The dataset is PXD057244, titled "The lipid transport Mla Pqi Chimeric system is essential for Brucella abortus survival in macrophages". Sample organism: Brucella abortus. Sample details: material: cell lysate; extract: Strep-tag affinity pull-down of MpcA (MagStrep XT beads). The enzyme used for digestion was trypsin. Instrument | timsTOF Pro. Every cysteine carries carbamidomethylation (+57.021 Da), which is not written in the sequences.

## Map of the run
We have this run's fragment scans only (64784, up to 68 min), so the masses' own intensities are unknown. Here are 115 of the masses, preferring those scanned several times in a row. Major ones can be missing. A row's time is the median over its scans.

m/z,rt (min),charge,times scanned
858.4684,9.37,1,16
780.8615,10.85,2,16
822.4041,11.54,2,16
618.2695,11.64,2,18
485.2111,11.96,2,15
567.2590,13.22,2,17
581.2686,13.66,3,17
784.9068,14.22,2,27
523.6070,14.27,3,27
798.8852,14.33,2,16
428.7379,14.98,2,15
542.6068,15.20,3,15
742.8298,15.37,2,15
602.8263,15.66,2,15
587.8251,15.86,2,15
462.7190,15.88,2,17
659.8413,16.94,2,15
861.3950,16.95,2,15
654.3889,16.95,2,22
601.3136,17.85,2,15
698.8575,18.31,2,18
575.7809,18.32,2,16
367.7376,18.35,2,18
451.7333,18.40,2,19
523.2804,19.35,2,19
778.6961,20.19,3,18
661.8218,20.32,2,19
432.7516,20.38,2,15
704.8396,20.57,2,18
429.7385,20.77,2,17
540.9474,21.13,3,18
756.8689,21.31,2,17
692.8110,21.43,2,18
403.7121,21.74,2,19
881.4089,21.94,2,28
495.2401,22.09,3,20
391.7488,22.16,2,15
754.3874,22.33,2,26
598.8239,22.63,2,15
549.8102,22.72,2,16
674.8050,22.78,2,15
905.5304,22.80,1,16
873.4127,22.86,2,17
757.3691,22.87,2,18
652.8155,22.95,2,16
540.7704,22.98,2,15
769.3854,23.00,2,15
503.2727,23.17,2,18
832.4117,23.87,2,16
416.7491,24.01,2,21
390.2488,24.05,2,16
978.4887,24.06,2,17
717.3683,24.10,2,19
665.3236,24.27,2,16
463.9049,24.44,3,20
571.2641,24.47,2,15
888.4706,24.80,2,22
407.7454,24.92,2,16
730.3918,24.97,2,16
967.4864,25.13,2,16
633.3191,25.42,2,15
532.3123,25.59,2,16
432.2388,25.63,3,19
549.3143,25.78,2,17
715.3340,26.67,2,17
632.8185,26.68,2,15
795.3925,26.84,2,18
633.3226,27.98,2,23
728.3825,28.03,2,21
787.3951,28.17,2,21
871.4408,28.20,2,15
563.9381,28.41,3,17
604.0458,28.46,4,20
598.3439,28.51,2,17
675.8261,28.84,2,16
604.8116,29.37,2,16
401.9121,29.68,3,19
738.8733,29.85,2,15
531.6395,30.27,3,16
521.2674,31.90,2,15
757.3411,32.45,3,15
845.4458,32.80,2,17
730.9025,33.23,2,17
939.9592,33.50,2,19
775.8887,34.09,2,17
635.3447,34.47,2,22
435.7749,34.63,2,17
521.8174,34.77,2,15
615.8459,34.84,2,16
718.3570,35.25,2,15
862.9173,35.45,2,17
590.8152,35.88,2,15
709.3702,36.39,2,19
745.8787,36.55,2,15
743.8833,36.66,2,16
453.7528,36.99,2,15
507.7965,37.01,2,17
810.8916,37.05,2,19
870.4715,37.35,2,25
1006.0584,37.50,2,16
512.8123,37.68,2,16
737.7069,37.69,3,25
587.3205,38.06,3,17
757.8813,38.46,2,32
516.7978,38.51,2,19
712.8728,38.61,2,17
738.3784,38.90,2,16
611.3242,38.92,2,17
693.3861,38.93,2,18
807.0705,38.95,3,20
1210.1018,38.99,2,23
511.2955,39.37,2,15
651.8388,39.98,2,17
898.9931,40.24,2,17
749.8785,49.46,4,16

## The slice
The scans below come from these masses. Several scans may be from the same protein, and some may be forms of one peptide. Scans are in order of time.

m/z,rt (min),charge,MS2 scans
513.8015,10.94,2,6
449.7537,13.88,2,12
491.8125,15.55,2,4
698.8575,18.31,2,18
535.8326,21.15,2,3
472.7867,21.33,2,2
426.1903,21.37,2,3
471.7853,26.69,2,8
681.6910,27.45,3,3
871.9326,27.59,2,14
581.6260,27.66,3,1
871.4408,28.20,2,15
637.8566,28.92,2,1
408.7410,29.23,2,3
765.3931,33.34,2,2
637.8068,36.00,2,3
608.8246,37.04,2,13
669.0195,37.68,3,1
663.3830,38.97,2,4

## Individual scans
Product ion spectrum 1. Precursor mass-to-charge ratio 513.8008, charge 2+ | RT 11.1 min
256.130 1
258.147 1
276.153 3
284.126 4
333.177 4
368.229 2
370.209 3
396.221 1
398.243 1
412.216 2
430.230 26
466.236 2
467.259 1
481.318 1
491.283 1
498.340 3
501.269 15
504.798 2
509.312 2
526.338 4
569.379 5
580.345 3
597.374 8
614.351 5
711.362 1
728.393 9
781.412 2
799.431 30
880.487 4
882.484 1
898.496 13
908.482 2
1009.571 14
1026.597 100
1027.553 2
Identified fragments: 1026.597 = precursor, 799.431 = y8, 430.230 = y4, 501.269 = y5, 898.496 = y9, 728.393 = y7, 597.374 = b6, 614.351 = y6, 569.379 = a6, 526.338 = b5, 333.177 = y3, 880.487 = b9, 284.126 = internal-PGE, 580.345 = b6-NH3, 370.209 = internal-ANIA, 276.153 = y2, 498.340 = a5, 412.216 = y4-H2O, 504.798 = precursor-H2O++, 509.312 = b5-NH3, 781.412 = y8-H2O, 396.221 = b4-NH3, 258.147 = y2-H2O, 711.362 = y7-NH3, 398.243 = internal-VANI
Match: KVANIAPGEK [almost certain, 99%]

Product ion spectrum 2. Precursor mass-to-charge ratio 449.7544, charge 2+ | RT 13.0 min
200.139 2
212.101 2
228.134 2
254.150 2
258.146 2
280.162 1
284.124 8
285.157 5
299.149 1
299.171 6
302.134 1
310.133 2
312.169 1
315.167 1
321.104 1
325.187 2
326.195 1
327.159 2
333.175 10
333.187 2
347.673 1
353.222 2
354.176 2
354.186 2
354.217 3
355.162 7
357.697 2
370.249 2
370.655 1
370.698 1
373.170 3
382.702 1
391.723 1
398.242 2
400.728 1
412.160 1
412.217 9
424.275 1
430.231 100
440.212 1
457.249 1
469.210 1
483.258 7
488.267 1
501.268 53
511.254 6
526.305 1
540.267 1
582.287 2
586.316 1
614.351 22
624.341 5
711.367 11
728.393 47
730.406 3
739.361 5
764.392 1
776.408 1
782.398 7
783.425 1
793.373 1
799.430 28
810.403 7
Relative to scan 1, this peptide measures about 128.09 Da lighter. The peaks in common include that scan's y3, y4, y5, y6, y7 and y8. Shifted by that mass: that scan's b5 to 398.242 (b4 here).
Identified fragments: 430.231 = y4, 501.268 = y5, 728.393 = y7, 799.430 = y8, 614.351 = y6, 711.367 = y7-NH3, 333.175 = y3, 412.217 = y4-H2O, 284.124 = internal-PGE, 782.398 = y8-NH3, 483.258 = y5-H2O, 355.162 = internal-APGE, 299.171 = y6-NH3++, 285.157 = b3, 258.146 = y2-H2O, 228.134 = internal-NI, 200.139 = internal-NI-CO, 398.242 = b4, 315.167 = y3-H2O
Match: VANIAPGEK [almost certain, 99%]

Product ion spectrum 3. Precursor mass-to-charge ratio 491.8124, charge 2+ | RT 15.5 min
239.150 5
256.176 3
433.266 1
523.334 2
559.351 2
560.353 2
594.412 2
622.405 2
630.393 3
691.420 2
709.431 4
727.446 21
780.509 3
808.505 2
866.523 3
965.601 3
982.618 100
Identified fragments: 982.618 = precursor, 727.446 = y7, 239.150 = b2-NH3, 709.431 = b7, 866.523 = y8-NH3, 780.509 = a8, 630.393 = y6, 256.176 = b2, 691.420 = b7-H2O, 594.412 = a6, 622.405 = b6, 808.505 = b8, 523.334 = b5, 559.351 = y5, 433.266 = y8-H2O++
Match: VRPAVVSVR [almost certain, 99%]

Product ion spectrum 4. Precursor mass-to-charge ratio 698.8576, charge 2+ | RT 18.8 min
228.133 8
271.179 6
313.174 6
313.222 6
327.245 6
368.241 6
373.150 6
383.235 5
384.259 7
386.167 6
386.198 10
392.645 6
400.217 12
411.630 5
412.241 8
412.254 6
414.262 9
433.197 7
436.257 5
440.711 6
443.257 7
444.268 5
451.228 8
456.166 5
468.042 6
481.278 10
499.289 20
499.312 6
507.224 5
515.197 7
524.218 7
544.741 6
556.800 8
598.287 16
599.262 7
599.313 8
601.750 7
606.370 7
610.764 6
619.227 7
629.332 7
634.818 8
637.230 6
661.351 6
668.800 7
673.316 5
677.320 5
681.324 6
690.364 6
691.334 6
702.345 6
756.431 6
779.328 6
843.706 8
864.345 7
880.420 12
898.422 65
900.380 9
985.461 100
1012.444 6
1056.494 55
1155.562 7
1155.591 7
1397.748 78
Identified fragments: 985.461 = y10, 898.422 = y9, 1056.494 = y11, 499.289 = b6, 880.420 = y9-H2O, 481.278 = b6-H2O, 634.818 = y13++, 384.259 = a5, 443.257 = y5, 1155.562 = y12, 412.254 = b5, 440.711 = y9-H2O++, 661.351 = y14-H2O++, 673.316 = y7
Match: GAIVASPQDDGPAAK [almost certain, 99%]

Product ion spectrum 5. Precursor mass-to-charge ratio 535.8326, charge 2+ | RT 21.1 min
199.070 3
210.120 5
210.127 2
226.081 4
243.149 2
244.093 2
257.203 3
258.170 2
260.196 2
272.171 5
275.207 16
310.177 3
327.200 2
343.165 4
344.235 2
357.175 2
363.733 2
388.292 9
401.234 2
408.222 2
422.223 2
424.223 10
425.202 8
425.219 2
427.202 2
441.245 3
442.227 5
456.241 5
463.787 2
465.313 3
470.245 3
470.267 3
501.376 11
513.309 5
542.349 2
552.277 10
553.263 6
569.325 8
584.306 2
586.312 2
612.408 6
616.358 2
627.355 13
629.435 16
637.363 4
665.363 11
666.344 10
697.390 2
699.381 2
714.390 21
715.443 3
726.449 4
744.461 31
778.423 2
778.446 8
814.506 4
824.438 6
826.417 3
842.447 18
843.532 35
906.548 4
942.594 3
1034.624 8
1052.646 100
Identified fragments: 843.532 = y7, 744.461 = y6, 275.207 = y2, 629.435 = y5, 665.363 = b6-H2O, 501.376 = y4, 424.223 = b4-H2O, 552.277 = b5-H2O, 666.344 = b6-NH3, 388.292 = y3, 425.202 = b4-NH3, 778.446 = b7-H2O, 612.408 = y5-NH3, 553.263 = b5-NH3, 442.227 = b4, 726.449 = y6-H2O, 906.548 = b8-H2O, 310.177 = b3-NH3, 942.594 = y8, 327.200 = b3, 244.093 = internal-DQ, 357.175 = internal-DQL, 363.733 = y6-H2O++, 210.127 = b2-H2O
Match: QVVDQLIKK [almost certain, 99%]

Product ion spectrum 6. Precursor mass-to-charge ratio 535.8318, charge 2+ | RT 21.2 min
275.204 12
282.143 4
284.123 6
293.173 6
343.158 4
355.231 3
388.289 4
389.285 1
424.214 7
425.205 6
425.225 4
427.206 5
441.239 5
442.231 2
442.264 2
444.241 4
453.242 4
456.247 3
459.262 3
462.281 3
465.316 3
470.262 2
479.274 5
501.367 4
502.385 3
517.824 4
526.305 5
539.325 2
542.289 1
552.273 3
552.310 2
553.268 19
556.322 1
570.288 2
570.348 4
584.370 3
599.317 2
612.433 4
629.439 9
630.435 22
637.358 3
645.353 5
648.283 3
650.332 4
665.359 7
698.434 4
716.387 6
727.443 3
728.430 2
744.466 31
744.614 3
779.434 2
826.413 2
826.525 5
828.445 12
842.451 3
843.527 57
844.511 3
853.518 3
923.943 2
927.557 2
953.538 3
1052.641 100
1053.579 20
The same precursor as scan 5 and at about the same time. Recurring here: scan 5's b4, y2, y3, y4, y5, y6 and y7.
Identified fragments: 843.527 = y7, 744.466 = y6, 553.268 = b5-NH3, 275.204 = y2, 629.439 = y5, 665.359 = b6-H2O, 424.214 = b4-H2O, 425.205 = b4-NH3, 343.158 = internal-VDQ, 501.367 = y4, 388.289 = y3, 456.247 = internal-VDQL, 355.231 = internal-QLI, 552.273 = b5-H2O, 727.443 = y6-NH3, 779.434 = b7-NH3, 570.288 = b5, 442.231 = b4, 470.262 = internal-DQLI, 542.289 = a5
Match: QVVDQLIKK [almost certain, 99%]

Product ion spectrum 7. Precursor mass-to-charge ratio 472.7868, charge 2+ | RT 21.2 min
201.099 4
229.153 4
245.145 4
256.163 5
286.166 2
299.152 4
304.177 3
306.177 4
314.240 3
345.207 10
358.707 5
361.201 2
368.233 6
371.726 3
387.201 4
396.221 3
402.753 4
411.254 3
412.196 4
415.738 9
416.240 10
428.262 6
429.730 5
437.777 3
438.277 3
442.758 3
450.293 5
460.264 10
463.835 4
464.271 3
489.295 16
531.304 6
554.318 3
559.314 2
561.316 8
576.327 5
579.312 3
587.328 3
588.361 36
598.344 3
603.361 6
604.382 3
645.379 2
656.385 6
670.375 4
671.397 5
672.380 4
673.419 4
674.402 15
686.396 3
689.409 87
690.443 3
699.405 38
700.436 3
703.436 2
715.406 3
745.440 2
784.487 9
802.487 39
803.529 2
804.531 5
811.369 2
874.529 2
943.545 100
Identified fragments: 689.409 = y5, 802.487 = y6, 588.361 = y4, 489.295 = y3, 345.207 = y5++, 784.487 = y6-H2O, 428.262 = y7-H2O++, 256.163 = b3, 671.397 = y5-H2O, 672.380 = y5-NH3, 387.201 = internal-TVW, 438.277 = b5-H2O, 464.271 = precursor-NH3++, 286.166 = y4-NH3++
Match: AALTVWRK [highly likely, 95%]

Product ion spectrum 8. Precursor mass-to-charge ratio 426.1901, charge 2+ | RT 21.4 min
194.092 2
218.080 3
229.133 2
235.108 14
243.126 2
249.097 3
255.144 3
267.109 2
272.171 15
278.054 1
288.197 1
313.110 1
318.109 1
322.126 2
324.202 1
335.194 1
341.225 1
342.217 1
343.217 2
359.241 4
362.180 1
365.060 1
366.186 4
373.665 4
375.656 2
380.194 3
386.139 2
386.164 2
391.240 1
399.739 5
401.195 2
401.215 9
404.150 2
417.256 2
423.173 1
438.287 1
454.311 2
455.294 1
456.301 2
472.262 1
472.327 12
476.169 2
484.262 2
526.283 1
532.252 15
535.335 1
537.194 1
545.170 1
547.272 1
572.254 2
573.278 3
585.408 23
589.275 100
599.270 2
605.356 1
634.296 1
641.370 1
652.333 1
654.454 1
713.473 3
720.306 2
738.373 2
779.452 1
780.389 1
Identified fragments: 589.275 = y5, 272.171 = y2, 532.252 = y4, 235.108 = a2, 401.215 = y3, 255.144 = y2-NH3, 572.254 = y5-NH3
Match: DFGMEPR [almost certain, 99%]
Probable second peptide in the scan: EHILLAR/2 at m/z 426.26, with 267.109 = b2, 359.241 = y3, 380.194 = b3, 472.327 = y4, 585.408 = y5

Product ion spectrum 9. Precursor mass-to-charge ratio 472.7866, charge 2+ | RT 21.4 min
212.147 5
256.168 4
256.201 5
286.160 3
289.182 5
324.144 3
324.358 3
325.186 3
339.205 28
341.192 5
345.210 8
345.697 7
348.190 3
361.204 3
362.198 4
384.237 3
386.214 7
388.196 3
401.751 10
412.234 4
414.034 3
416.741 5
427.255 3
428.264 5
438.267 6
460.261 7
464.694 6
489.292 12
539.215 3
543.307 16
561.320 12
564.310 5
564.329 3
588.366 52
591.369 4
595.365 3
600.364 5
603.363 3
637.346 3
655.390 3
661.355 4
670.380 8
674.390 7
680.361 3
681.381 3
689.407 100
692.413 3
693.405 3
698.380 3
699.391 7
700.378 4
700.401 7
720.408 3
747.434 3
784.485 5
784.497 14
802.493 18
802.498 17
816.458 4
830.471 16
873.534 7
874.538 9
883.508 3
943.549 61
Same precursor as scan 7 and at about the same time. Recurring here: scan 7's b3, y3, y4, y5, y5++ and y6.
Identified fragments: 689.407 = y5, 588.366 = y4, 339.205 = b4-H2O, 802.493 = y6, 543.307 = internal-TVWR, 489.292 = y3, 401.751 = y6++, 345.210 = y5++, 873.534 = y7, 438.267 = b5-H2O, 784.485 = y6-H2O, 428.264 = y7-H2O++, 256.168 = b3
Match: AALTVWRK [almost certain, 99%]

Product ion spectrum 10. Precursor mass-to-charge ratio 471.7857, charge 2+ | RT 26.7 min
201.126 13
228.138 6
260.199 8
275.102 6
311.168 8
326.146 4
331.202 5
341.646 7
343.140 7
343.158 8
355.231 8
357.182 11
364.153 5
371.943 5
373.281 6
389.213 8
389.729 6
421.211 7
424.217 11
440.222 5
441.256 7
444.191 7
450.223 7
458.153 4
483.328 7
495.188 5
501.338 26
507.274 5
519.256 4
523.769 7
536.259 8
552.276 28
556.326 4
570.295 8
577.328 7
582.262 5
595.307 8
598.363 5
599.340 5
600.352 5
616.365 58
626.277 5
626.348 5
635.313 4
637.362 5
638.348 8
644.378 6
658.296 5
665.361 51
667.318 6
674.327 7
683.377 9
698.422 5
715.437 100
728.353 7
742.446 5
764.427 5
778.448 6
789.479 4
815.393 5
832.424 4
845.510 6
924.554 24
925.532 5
Compared with scan 6, this peptide measures about 128.09 Da lighter. The peaks in common include that scan's b5. Moved by the same mass: scan 6's y3 to 260.199 (y2 here), y4 to 373.281 (y3 here), y5 to 501.338 (y4 here), y6 to 616.365 (y5 here), y7 to 715.437 (y6 here).
Identified fragments: 715.437 = y6, 616.365 = y5, 665.361 = b6-H2O, 552.276 = b5-H2O, 501.338 = y4, 424.217 = b4-H2O, 683.377 = b6, 260.199 = y2, 570.295 = b5, 483.328 = y4-H2O, 373.281 = y3, 228.138 = b2, 778.448 = b7-H2O, 698.422 = y6-NH3, 598.363 = y5-H2O, 599.340 = y5-NH3
Match: QVVDQLIK [almost certain, 99%]

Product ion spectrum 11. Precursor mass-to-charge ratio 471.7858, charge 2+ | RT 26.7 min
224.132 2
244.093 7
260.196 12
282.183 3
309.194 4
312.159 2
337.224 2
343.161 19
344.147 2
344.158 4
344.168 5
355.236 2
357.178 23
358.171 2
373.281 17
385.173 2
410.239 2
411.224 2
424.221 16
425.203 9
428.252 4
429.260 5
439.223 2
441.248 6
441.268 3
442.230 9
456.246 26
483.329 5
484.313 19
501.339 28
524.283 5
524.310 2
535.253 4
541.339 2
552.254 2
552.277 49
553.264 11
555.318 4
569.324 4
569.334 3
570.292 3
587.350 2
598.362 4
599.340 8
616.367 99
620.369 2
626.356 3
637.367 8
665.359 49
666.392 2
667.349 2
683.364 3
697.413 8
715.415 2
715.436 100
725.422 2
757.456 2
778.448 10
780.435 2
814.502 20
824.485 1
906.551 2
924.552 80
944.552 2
Same precursor as scan 10 and at about the same time. Shared peaks include that scan's b5, b6, y2, y3, y4, y5 and y6.
Identified fragments: 715.436 = y6, 616.367 = y5, 552.277 = b5-H2O, 665.359 = b6-H2O, 501.339 = y4, 456.246 = internal-VDQL, 357.178 = internal-DQL, 814.502 = y7, 484.313 = y4-NH3, 343.161 = internal-VDQ, 373.281 = y3, 424.221 = b4-H2O, 260.196 = y2, 553.264 = b5-NH3, 778.448 = b7-H2O, 425.203 = b4-NH3, 442.230 = b4, 599.340 = y5-NH3, 244.093 = internal-DQ, 483.329 = y4-H2O, 309.194 = b3-H2O, 598.362 = y5-H2O, 683.364 = b6, 570.292 = b5, 355.236 = internal-QLI
Match: QVVDQLIK [almost certain, 99%]

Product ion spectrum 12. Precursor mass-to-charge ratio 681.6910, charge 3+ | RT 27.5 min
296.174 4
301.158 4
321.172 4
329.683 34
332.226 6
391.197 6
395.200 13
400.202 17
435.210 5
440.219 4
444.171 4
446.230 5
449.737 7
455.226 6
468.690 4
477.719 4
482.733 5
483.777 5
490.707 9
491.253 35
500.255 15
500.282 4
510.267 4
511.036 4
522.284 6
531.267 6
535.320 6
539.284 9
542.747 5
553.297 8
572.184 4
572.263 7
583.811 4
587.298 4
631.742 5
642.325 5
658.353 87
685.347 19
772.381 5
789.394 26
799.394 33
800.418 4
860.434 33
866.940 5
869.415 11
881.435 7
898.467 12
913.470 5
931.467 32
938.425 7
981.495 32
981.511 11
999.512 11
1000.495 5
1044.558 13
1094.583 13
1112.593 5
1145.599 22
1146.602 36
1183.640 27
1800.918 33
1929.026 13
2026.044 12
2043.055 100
Identified fragments: 2043.055 = precursor, 658.353 = y6, 491.253 = b9-H2O++, 329.683 = y6++, 799.394 = b7, 1800.918 = y17, 860.434 = y8, 981.495 = b9-H2O, 931.467 = y9, 1183.640 = b11, 789.394 = y7, 1145.599 = y11, 685.347 = b6, 400.202 = b7++, 500.255 = b9++, 1044.558 = y10, 1094.583 = b10-H2O, 1929.026 = y18, 395.200 = y7++, 898.467 = b8, 999.512 = b9, 449.737 = b8++, 572.263 = b5, 881.435 = b8-NH3, 391.197 = b7-H2O++, 455.226 = internal-PNDK, 332.226 = y3, 772.381 = y7-NH3, 913.470 = y9-H2O, 1112.593 = b10, 296.174 = b3-H2O, 321.172 = y6-NH3++, 583.811 = b11-NH3++
Match: NKAEEINVTIAAMPNDKGK [almost certain, 99%]

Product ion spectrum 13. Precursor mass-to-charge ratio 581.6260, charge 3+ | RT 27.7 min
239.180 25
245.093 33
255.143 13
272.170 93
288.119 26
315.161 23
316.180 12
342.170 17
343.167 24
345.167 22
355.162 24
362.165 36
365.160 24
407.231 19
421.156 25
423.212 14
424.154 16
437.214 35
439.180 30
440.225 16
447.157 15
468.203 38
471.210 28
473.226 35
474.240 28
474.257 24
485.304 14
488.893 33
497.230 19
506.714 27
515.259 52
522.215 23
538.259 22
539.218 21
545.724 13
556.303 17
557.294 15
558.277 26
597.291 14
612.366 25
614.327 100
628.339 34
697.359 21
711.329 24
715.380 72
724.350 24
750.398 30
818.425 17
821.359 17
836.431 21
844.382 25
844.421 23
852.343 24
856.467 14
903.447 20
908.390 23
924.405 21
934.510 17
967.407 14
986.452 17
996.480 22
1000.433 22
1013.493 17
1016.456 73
Identified fragments: 614.327 = y5, 272.170 = y2, 1016.456 = y9, 715.380 = y6, 515.259 = y4, 628.339 = b7, 750.398 = y14++, 288.119 = internal-GET, 558.277 = y10++, 343.167 = b4, 844.421 = y7, 836.431 = y16++, 697.359 = y6-H2O, 557.294 = b6, 597.291 = y5-NH3, 255.143 = y2-NH3
Match: AGDVITAVN[+0.9840]GETVQDPR [almost certain, 98%]

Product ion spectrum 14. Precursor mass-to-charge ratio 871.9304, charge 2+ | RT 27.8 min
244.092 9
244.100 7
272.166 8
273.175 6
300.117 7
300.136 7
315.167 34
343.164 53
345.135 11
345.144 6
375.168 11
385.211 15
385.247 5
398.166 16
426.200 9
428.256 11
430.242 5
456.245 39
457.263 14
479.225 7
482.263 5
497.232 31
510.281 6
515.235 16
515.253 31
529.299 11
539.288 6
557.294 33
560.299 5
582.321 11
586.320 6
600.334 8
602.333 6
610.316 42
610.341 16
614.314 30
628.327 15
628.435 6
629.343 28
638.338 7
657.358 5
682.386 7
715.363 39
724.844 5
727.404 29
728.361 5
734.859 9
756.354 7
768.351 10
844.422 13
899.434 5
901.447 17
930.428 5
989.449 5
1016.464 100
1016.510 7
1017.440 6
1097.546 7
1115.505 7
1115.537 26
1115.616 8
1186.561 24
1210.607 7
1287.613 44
The same neutral mass as scan 13, at another charge and at about the same time. Shared peaks include scan 13's b4, b6, b7, y4, y5, y6, y7 and y9.
Identified fragments: 1016.464 = y9, 343.164 = b4, 1287.613 = y12, 610.316 = b7-H2O, 456.245 = b5, 715.363 = y6, 315.167 = a4, 557.294 = b6, 515.253 = y4, 614.314 = y5, 727.404 = b8, 1115.537 = y10, 1186.561 = y11, 901.447 = y8, 628.327 = b7, 844.422 = y7, 529.299 = a6, 244.092 = b3, 600.334 = a7, 1210.607 = b13-H2O, 539.288 = b6-H2O, 385.247 = internal-VITA, 899.434 = b10
Match: AGDVITAVN[+0.9840]GETVQDPR [almost certain, 99%]

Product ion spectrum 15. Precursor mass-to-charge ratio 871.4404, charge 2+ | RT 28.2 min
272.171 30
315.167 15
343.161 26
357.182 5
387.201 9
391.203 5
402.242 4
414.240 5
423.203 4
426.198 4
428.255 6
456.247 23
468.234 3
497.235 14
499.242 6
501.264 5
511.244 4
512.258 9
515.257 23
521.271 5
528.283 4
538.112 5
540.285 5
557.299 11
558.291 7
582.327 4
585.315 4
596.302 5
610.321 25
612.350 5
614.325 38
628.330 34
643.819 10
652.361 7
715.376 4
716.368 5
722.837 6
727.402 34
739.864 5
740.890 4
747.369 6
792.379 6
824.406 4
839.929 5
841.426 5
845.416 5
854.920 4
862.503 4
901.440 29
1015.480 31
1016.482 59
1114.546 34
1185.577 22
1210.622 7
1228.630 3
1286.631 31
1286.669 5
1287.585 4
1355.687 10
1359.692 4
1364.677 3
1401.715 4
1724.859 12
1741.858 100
Relative to scan 14, this peptide measures about 0.98 Da lighter. Shared peaks include that scan's b5, b6, b7, b8, y4, y5, y6 and y8. Shifted by that mass: scan 14's y9 to 1015.480, y10 to 1114.546, y11 to 1185.577, y12 to 1286.631.
Identified fragments: 614.325 = y5, 727.402 = b8, 628.330 = b7, 1114.546 = y10, 1286.631 = y12, 1015.480 = y9, 272.171 = y2, 901.440 = y8, 343.161 = b4, 610.321 = b7-H2O, 515.257 = y4, 456.247 = b5, 1185.577 = y11, 315.167 = a4, 557.299 = b6, 643.819 = y12++, 1355.687 = b14, 387.201 = y3, 499.242 = y9-H2O++, 841.426 = b9, 824.406 = b9-NH3, 740.890 = y14-H2O++, 715.376 = y6
Match: AGDVITAVNGETVQDPR [almost certain, 99%]

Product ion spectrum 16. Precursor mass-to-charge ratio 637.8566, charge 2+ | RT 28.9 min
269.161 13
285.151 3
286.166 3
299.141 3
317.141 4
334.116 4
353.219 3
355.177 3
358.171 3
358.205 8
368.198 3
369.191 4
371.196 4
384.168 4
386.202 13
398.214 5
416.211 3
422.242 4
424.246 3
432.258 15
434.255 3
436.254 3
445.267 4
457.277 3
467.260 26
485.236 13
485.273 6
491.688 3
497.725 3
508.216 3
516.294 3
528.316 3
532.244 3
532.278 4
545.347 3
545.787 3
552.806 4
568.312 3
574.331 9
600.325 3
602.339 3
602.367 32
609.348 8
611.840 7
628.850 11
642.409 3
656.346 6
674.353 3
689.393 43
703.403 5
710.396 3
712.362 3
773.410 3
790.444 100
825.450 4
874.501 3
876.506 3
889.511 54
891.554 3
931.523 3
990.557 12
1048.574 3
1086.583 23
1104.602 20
Identified fragments: 790.444 = y8, 889.511 = y9, 689.393 = y7, 602.367 = y6, 467.260 = b6-H2O, 1086.583 = y12-H2O, 1104.602 = y12, 432.258 = y4, 386.202 = b5, 990.557 = y10, 628.850 = precursor-H2O++, 609.348 = y13++, 485.273 = b6, 552.806 = y12++, 825.450 = b10-H2O, 445.267 = y9++, 368.198 = b5-H2O, 457.277 = a6, 773.410 = y8-NH3, 436.254 = y9-H2O++, 712.362 = b9-H2O, 545.347 = y5, 285.151 = b4, 568.312 = b7-H2O, 528.316 = y5-NH3
Match: GLGGTVTSGIVSAR [almost certain, 99%]

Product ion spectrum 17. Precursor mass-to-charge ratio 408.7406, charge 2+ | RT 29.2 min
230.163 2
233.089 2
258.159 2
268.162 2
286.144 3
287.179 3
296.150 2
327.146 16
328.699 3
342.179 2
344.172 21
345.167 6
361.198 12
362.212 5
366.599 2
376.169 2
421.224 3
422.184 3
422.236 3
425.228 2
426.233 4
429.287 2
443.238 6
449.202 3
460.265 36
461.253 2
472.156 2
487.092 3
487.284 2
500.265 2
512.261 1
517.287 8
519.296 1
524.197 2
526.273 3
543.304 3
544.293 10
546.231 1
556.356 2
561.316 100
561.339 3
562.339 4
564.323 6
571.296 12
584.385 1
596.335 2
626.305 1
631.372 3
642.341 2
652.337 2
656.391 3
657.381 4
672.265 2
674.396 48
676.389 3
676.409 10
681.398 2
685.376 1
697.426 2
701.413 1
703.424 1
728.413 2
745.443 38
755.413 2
Against scan 9, this peptide measures about 128.09 Da lighter. Moved by the same mass: that scan's y3 to 361.198 (y2 here), y4 to 460.265 (y3 here), y5 to 561.316 (y4 here), y6 to 674.396 (y5 here), y7 to 745.443 (y6 here).
Identified fragments: 561.316 = y4, 674.396 = y5, 745.443 = y6, 460.265 = y3, 344.172 = y2-NH3, 361.198 = y2, 544.293 = y4-NH3, 443.238 = y3-NH3, 657.381 = y5-NH3, 656.391 = y5-H2O, 543.304 = y4-H2O, 328.699 = y5-H2O++, 728.413 = y6-NH3
Match: AALTVWR [almost certain, 99%]

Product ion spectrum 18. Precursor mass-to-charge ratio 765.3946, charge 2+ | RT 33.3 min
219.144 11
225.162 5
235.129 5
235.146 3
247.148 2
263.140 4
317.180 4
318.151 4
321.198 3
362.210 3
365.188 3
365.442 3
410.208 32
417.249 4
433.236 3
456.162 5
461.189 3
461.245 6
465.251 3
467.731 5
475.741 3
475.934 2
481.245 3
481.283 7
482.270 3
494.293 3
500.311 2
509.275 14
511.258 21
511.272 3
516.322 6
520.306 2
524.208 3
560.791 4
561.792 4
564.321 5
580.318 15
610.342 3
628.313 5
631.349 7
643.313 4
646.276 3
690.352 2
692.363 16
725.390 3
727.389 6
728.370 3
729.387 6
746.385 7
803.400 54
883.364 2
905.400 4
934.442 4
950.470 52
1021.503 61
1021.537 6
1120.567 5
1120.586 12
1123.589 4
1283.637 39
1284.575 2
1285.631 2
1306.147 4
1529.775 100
Identified fragments: 1529.775 = precursor, 1021.503 = y9, 803.400 = y7, 950.470 = y8, 1283.637 = y11, 410.208 = b3, 511.258 = y9++, 580.318 = b5, 509.275 = b4, 481.283 = a4, 631.349 = y5, 746.385 = y6, 516.322 = y4, 727.389 = b6, 1120.567 = y10, 263.140 = internal-VY, 560.791 = y10++, 481.245 = internal-YVAF, 235.146 = internal-VY-CO, 728.370 = y6-H2O, 475.741 = y8++, 362.210 = internal-VYV, 247.148 = b2
Match: FVYVAFGDDNKVR [almost certain, 99%]

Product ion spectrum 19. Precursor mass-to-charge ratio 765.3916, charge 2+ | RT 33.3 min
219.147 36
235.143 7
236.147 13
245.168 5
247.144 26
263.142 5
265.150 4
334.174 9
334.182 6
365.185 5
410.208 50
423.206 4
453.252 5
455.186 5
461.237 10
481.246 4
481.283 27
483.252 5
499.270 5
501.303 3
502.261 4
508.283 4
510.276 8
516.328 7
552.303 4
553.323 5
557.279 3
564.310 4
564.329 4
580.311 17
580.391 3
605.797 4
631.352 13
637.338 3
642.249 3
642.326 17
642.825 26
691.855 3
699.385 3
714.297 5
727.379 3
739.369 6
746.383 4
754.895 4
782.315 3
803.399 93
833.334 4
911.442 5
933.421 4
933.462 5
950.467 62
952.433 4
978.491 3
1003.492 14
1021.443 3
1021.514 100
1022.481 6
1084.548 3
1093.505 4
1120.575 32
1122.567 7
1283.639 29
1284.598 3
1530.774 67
The same precursor as scan 18 and at about the same time. Recurring here: that scan's y4, y5, y6, y7, y8, y9, y10 and y11.
Identified fragments: 1021.514 = y9, 803.399 = y7, 950.467 = y8, 410.208 = b3, 219.147 = a2, 1120.575 = y10, 1283.639 = y11, 247.144 = b2, 642.825 = y11++ isotope, 580.311 = b5, 642.326 = y11++, 1003.492 = y9-H2O, 631.352 = y5, 334.174 = internal-YVA, 516.328 = y4, 365.185 = y6-NH3++, 481.246 = internal-YVAF, 746.383 = y6, 691.855 = y12++, 699.385 = a6, 727.379 = b6
Match: FVYVAFGDDNKVR [almost certain, 99%]

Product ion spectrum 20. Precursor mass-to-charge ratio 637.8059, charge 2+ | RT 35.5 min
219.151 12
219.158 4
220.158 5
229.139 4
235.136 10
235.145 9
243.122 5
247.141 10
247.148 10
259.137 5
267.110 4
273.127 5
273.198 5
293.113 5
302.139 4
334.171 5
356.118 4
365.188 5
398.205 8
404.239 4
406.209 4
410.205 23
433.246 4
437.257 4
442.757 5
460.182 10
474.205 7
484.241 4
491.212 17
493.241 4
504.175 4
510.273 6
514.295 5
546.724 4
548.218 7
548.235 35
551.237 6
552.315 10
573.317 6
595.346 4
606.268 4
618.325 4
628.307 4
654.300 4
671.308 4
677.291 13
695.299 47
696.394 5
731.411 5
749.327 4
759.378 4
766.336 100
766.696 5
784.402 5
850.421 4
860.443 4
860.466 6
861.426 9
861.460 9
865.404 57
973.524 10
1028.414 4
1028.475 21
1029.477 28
Against scan 19, the neutral mass is about 255.17 Da lighter. The peaks in common include scan 19's b2 and b3. Moved by the same mass: that scan's y6 to 491.212 (y4 here), y7 to 548.235 (y5 here), y8 to 695.299 (y6 here), y9 to 766.336 (y7 here), y10 to 865.404 (y8 here).
Identified fragments: 766.336 = y7, 865.404 = y8, 695.299 = y6, 548.235 = y5, 410.205 = b3, 1028.475 = y9, 491.212 = y4, 677.291 = y6-H2O, 219.151 = a2, 247.141 = b2, 784.402 = b7, 433.246 = internal-VYVA
Match: FVYVAFGDDNK [almost certain, 99%]

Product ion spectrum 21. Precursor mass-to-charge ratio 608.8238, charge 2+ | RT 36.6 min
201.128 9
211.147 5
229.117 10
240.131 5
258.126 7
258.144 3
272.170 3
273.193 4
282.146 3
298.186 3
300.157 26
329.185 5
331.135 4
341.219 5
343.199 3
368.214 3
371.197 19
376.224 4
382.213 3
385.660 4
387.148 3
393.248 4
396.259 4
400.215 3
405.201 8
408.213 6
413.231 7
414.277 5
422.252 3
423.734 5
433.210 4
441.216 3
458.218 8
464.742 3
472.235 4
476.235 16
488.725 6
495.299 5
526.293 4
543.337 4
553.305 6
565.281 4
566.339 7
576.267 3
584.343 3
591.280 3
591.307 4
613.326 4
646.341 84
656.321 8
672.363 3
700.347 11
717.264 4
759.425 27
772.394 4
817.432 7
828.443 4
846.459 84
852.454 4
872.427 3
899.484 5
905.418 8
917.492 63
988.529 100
Identified fragments: 988.529 = y10, 846.459 = y8, 646.341 = y6, 917.492 = y9, 759.425 = y7, 300.157 = b3, 371.197 = b4, 476.235 = y4, 229.117 = b2, 405.201 = y3, 458.218 = b5, 553.305 = b6-H2O, 899.484 = y9-H2O, 329.185 = internal-ASLG, 423.734 = y8++, 828.443 = y8-H2O, 343.199 = a4, 258.144 = y2-H2O, 282.146 = b3-H2O
Match: DIAASLGLAEEK [almost certain, 99%]

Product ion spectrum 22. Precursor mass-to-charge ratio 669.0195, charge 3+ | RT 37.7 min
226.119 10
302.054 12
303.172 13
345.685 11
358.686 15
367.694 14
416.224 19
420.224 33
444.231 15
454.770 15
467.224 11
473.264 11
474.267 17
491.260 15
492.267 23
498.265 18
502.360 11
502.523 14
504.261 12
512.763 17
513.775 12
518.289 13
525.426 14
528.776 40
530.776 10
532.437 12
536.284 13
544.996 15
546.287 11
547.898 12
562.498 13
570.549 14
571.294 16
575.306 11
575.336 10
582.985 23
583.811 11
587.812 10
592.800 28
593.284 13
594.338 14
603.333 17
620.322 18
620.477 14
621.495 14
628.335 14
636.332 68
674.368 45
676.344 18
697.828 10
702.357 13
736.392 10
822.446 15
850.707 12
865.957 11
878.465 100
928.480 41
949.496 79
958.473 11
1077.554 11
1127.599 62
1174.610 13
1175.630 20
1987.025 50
Identified fragments: 878.465 = y8, 949.496 = y9, 636.332 = y12++, 1127.599 = b11, 674.368 = y6, 928.480 = b9, 528.776 = b10++, 420.224 = internal-PPPQ, 592.800 = b12++, 416.224 = b8++, 676.344 = y13-NH3++, 603.333 = y5, 358.686 = b7-H2O++, 491.260 = internal-PPPQA, 367.694 = b7++, 536.284 = b5, 1174.610 = y11, 583.811 = b12-H2O++, 1077.554 = y10, 226.119 = internal-PQ, 587.812 = y11++, 530.776 = y10-NH3++
Match: EAVHVTPPPQAGFADLVEK [almost certain, 99%]

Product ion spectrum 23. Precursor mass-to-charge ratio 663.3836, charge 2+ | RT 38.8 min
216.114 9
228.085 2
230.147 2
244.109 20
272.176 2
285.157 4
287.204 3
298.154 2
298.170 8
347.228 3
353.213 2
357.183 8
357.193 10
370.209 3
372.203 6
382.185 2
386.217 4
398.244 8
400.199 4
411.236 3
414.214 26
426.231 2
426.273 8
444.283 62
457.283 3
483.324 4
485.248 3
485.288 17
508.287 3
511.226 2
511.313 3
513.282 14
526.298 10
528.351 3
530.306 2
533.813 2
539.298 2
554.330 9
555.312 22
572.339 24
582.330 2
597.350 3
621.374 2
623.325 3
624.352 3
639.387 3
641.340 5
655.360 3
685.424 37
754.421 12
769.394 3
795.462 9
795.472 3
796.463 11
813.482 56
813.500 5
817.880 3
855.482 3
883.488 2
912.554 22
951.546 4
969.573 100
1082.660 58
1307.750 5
Identified fragments: 969.573 = y9, 444.283 = y4, 1082.660 = y10, 813.482 = y7, 685.424 = y6, 414.214 = b4, 572.339 = y5, 912.554 = y8, 555.312 = y5-NH3, 244.109 = b2, 485.288 = y9++, 513.282 = b5, 754.421 = b7, 796.463 = y7-NH3, 357.193 = b3, 216.114 = a2, 554.330 = y5-H2O, 426.273 = y4-H2O, 398.244 = y7-H2O++, 641.340 = b6, 386.217 = a4, 285.157 = internal-GVQ, 370.209 = internal-QIQ, 347.228 = y3, 795.472 = y7-H2O, 623.325 = b6-H2O, 230.147 = y2-H2O
Match: GWIGVQIQPVTK [almost certain, 99%]

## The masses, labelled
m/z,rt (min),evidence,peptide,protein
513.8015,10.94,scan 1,KVANIAPGEK,htrA
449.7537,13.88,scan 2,VANIAPGEK,htrA
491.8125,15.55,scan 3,VRPAVVSVR,htrA
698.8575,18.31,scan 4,GAIVASPQDDGPAAK,htrA
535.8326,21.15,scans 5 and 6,QVVDQLIKK,htrA
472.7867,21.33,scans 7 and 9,AALTVWRK,htrA
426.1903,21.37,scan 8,DFGMEPR,htrA
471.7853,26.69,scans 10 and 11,QVVDQLIK,htrA
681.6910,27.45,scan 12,NKAEEINVTIAAMPNDKGK,htrA
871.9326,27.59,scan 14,AGDVITAVN[+0.9840]GETVQDPR,htrA
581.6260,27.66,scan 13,AGDVITAVN[+0.9840]GETVQDPR,htrA
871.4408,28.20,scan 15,AGDVITAVNGETVQDPR,htrA
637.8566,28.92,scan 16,GLGGTVTSGIVSAR,htrA
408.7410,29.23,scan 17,AALTVWR,htrA
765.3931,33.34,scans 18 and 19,FVYVAFGDDNKVR,htrA
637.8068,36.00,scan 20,FVYVAFGDDNK,htrA
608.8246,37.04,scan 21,DIAASLGLAEEK,htrA
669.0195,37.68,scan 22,EAVHVTPPPQAGFADLVEK,htrA
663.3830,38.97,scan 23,GWIGVQIQPVTK,htrA

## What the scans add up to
- Scans 1, 2, 3, 4, 5, 6, 7, 8, 9, 10, 11, 12, 13, 14, 15, 16, 17, 18, 19, 20, 21, 22 and 23: 17 peptides of Probable periplasmic serine endoprotease DegP-like (htrA, P0C114). These scans cover residues 41-68, 104-110, 195-207, 220-233, 296-304, 310-348, 353-369 and 374-410 of its 513 residues.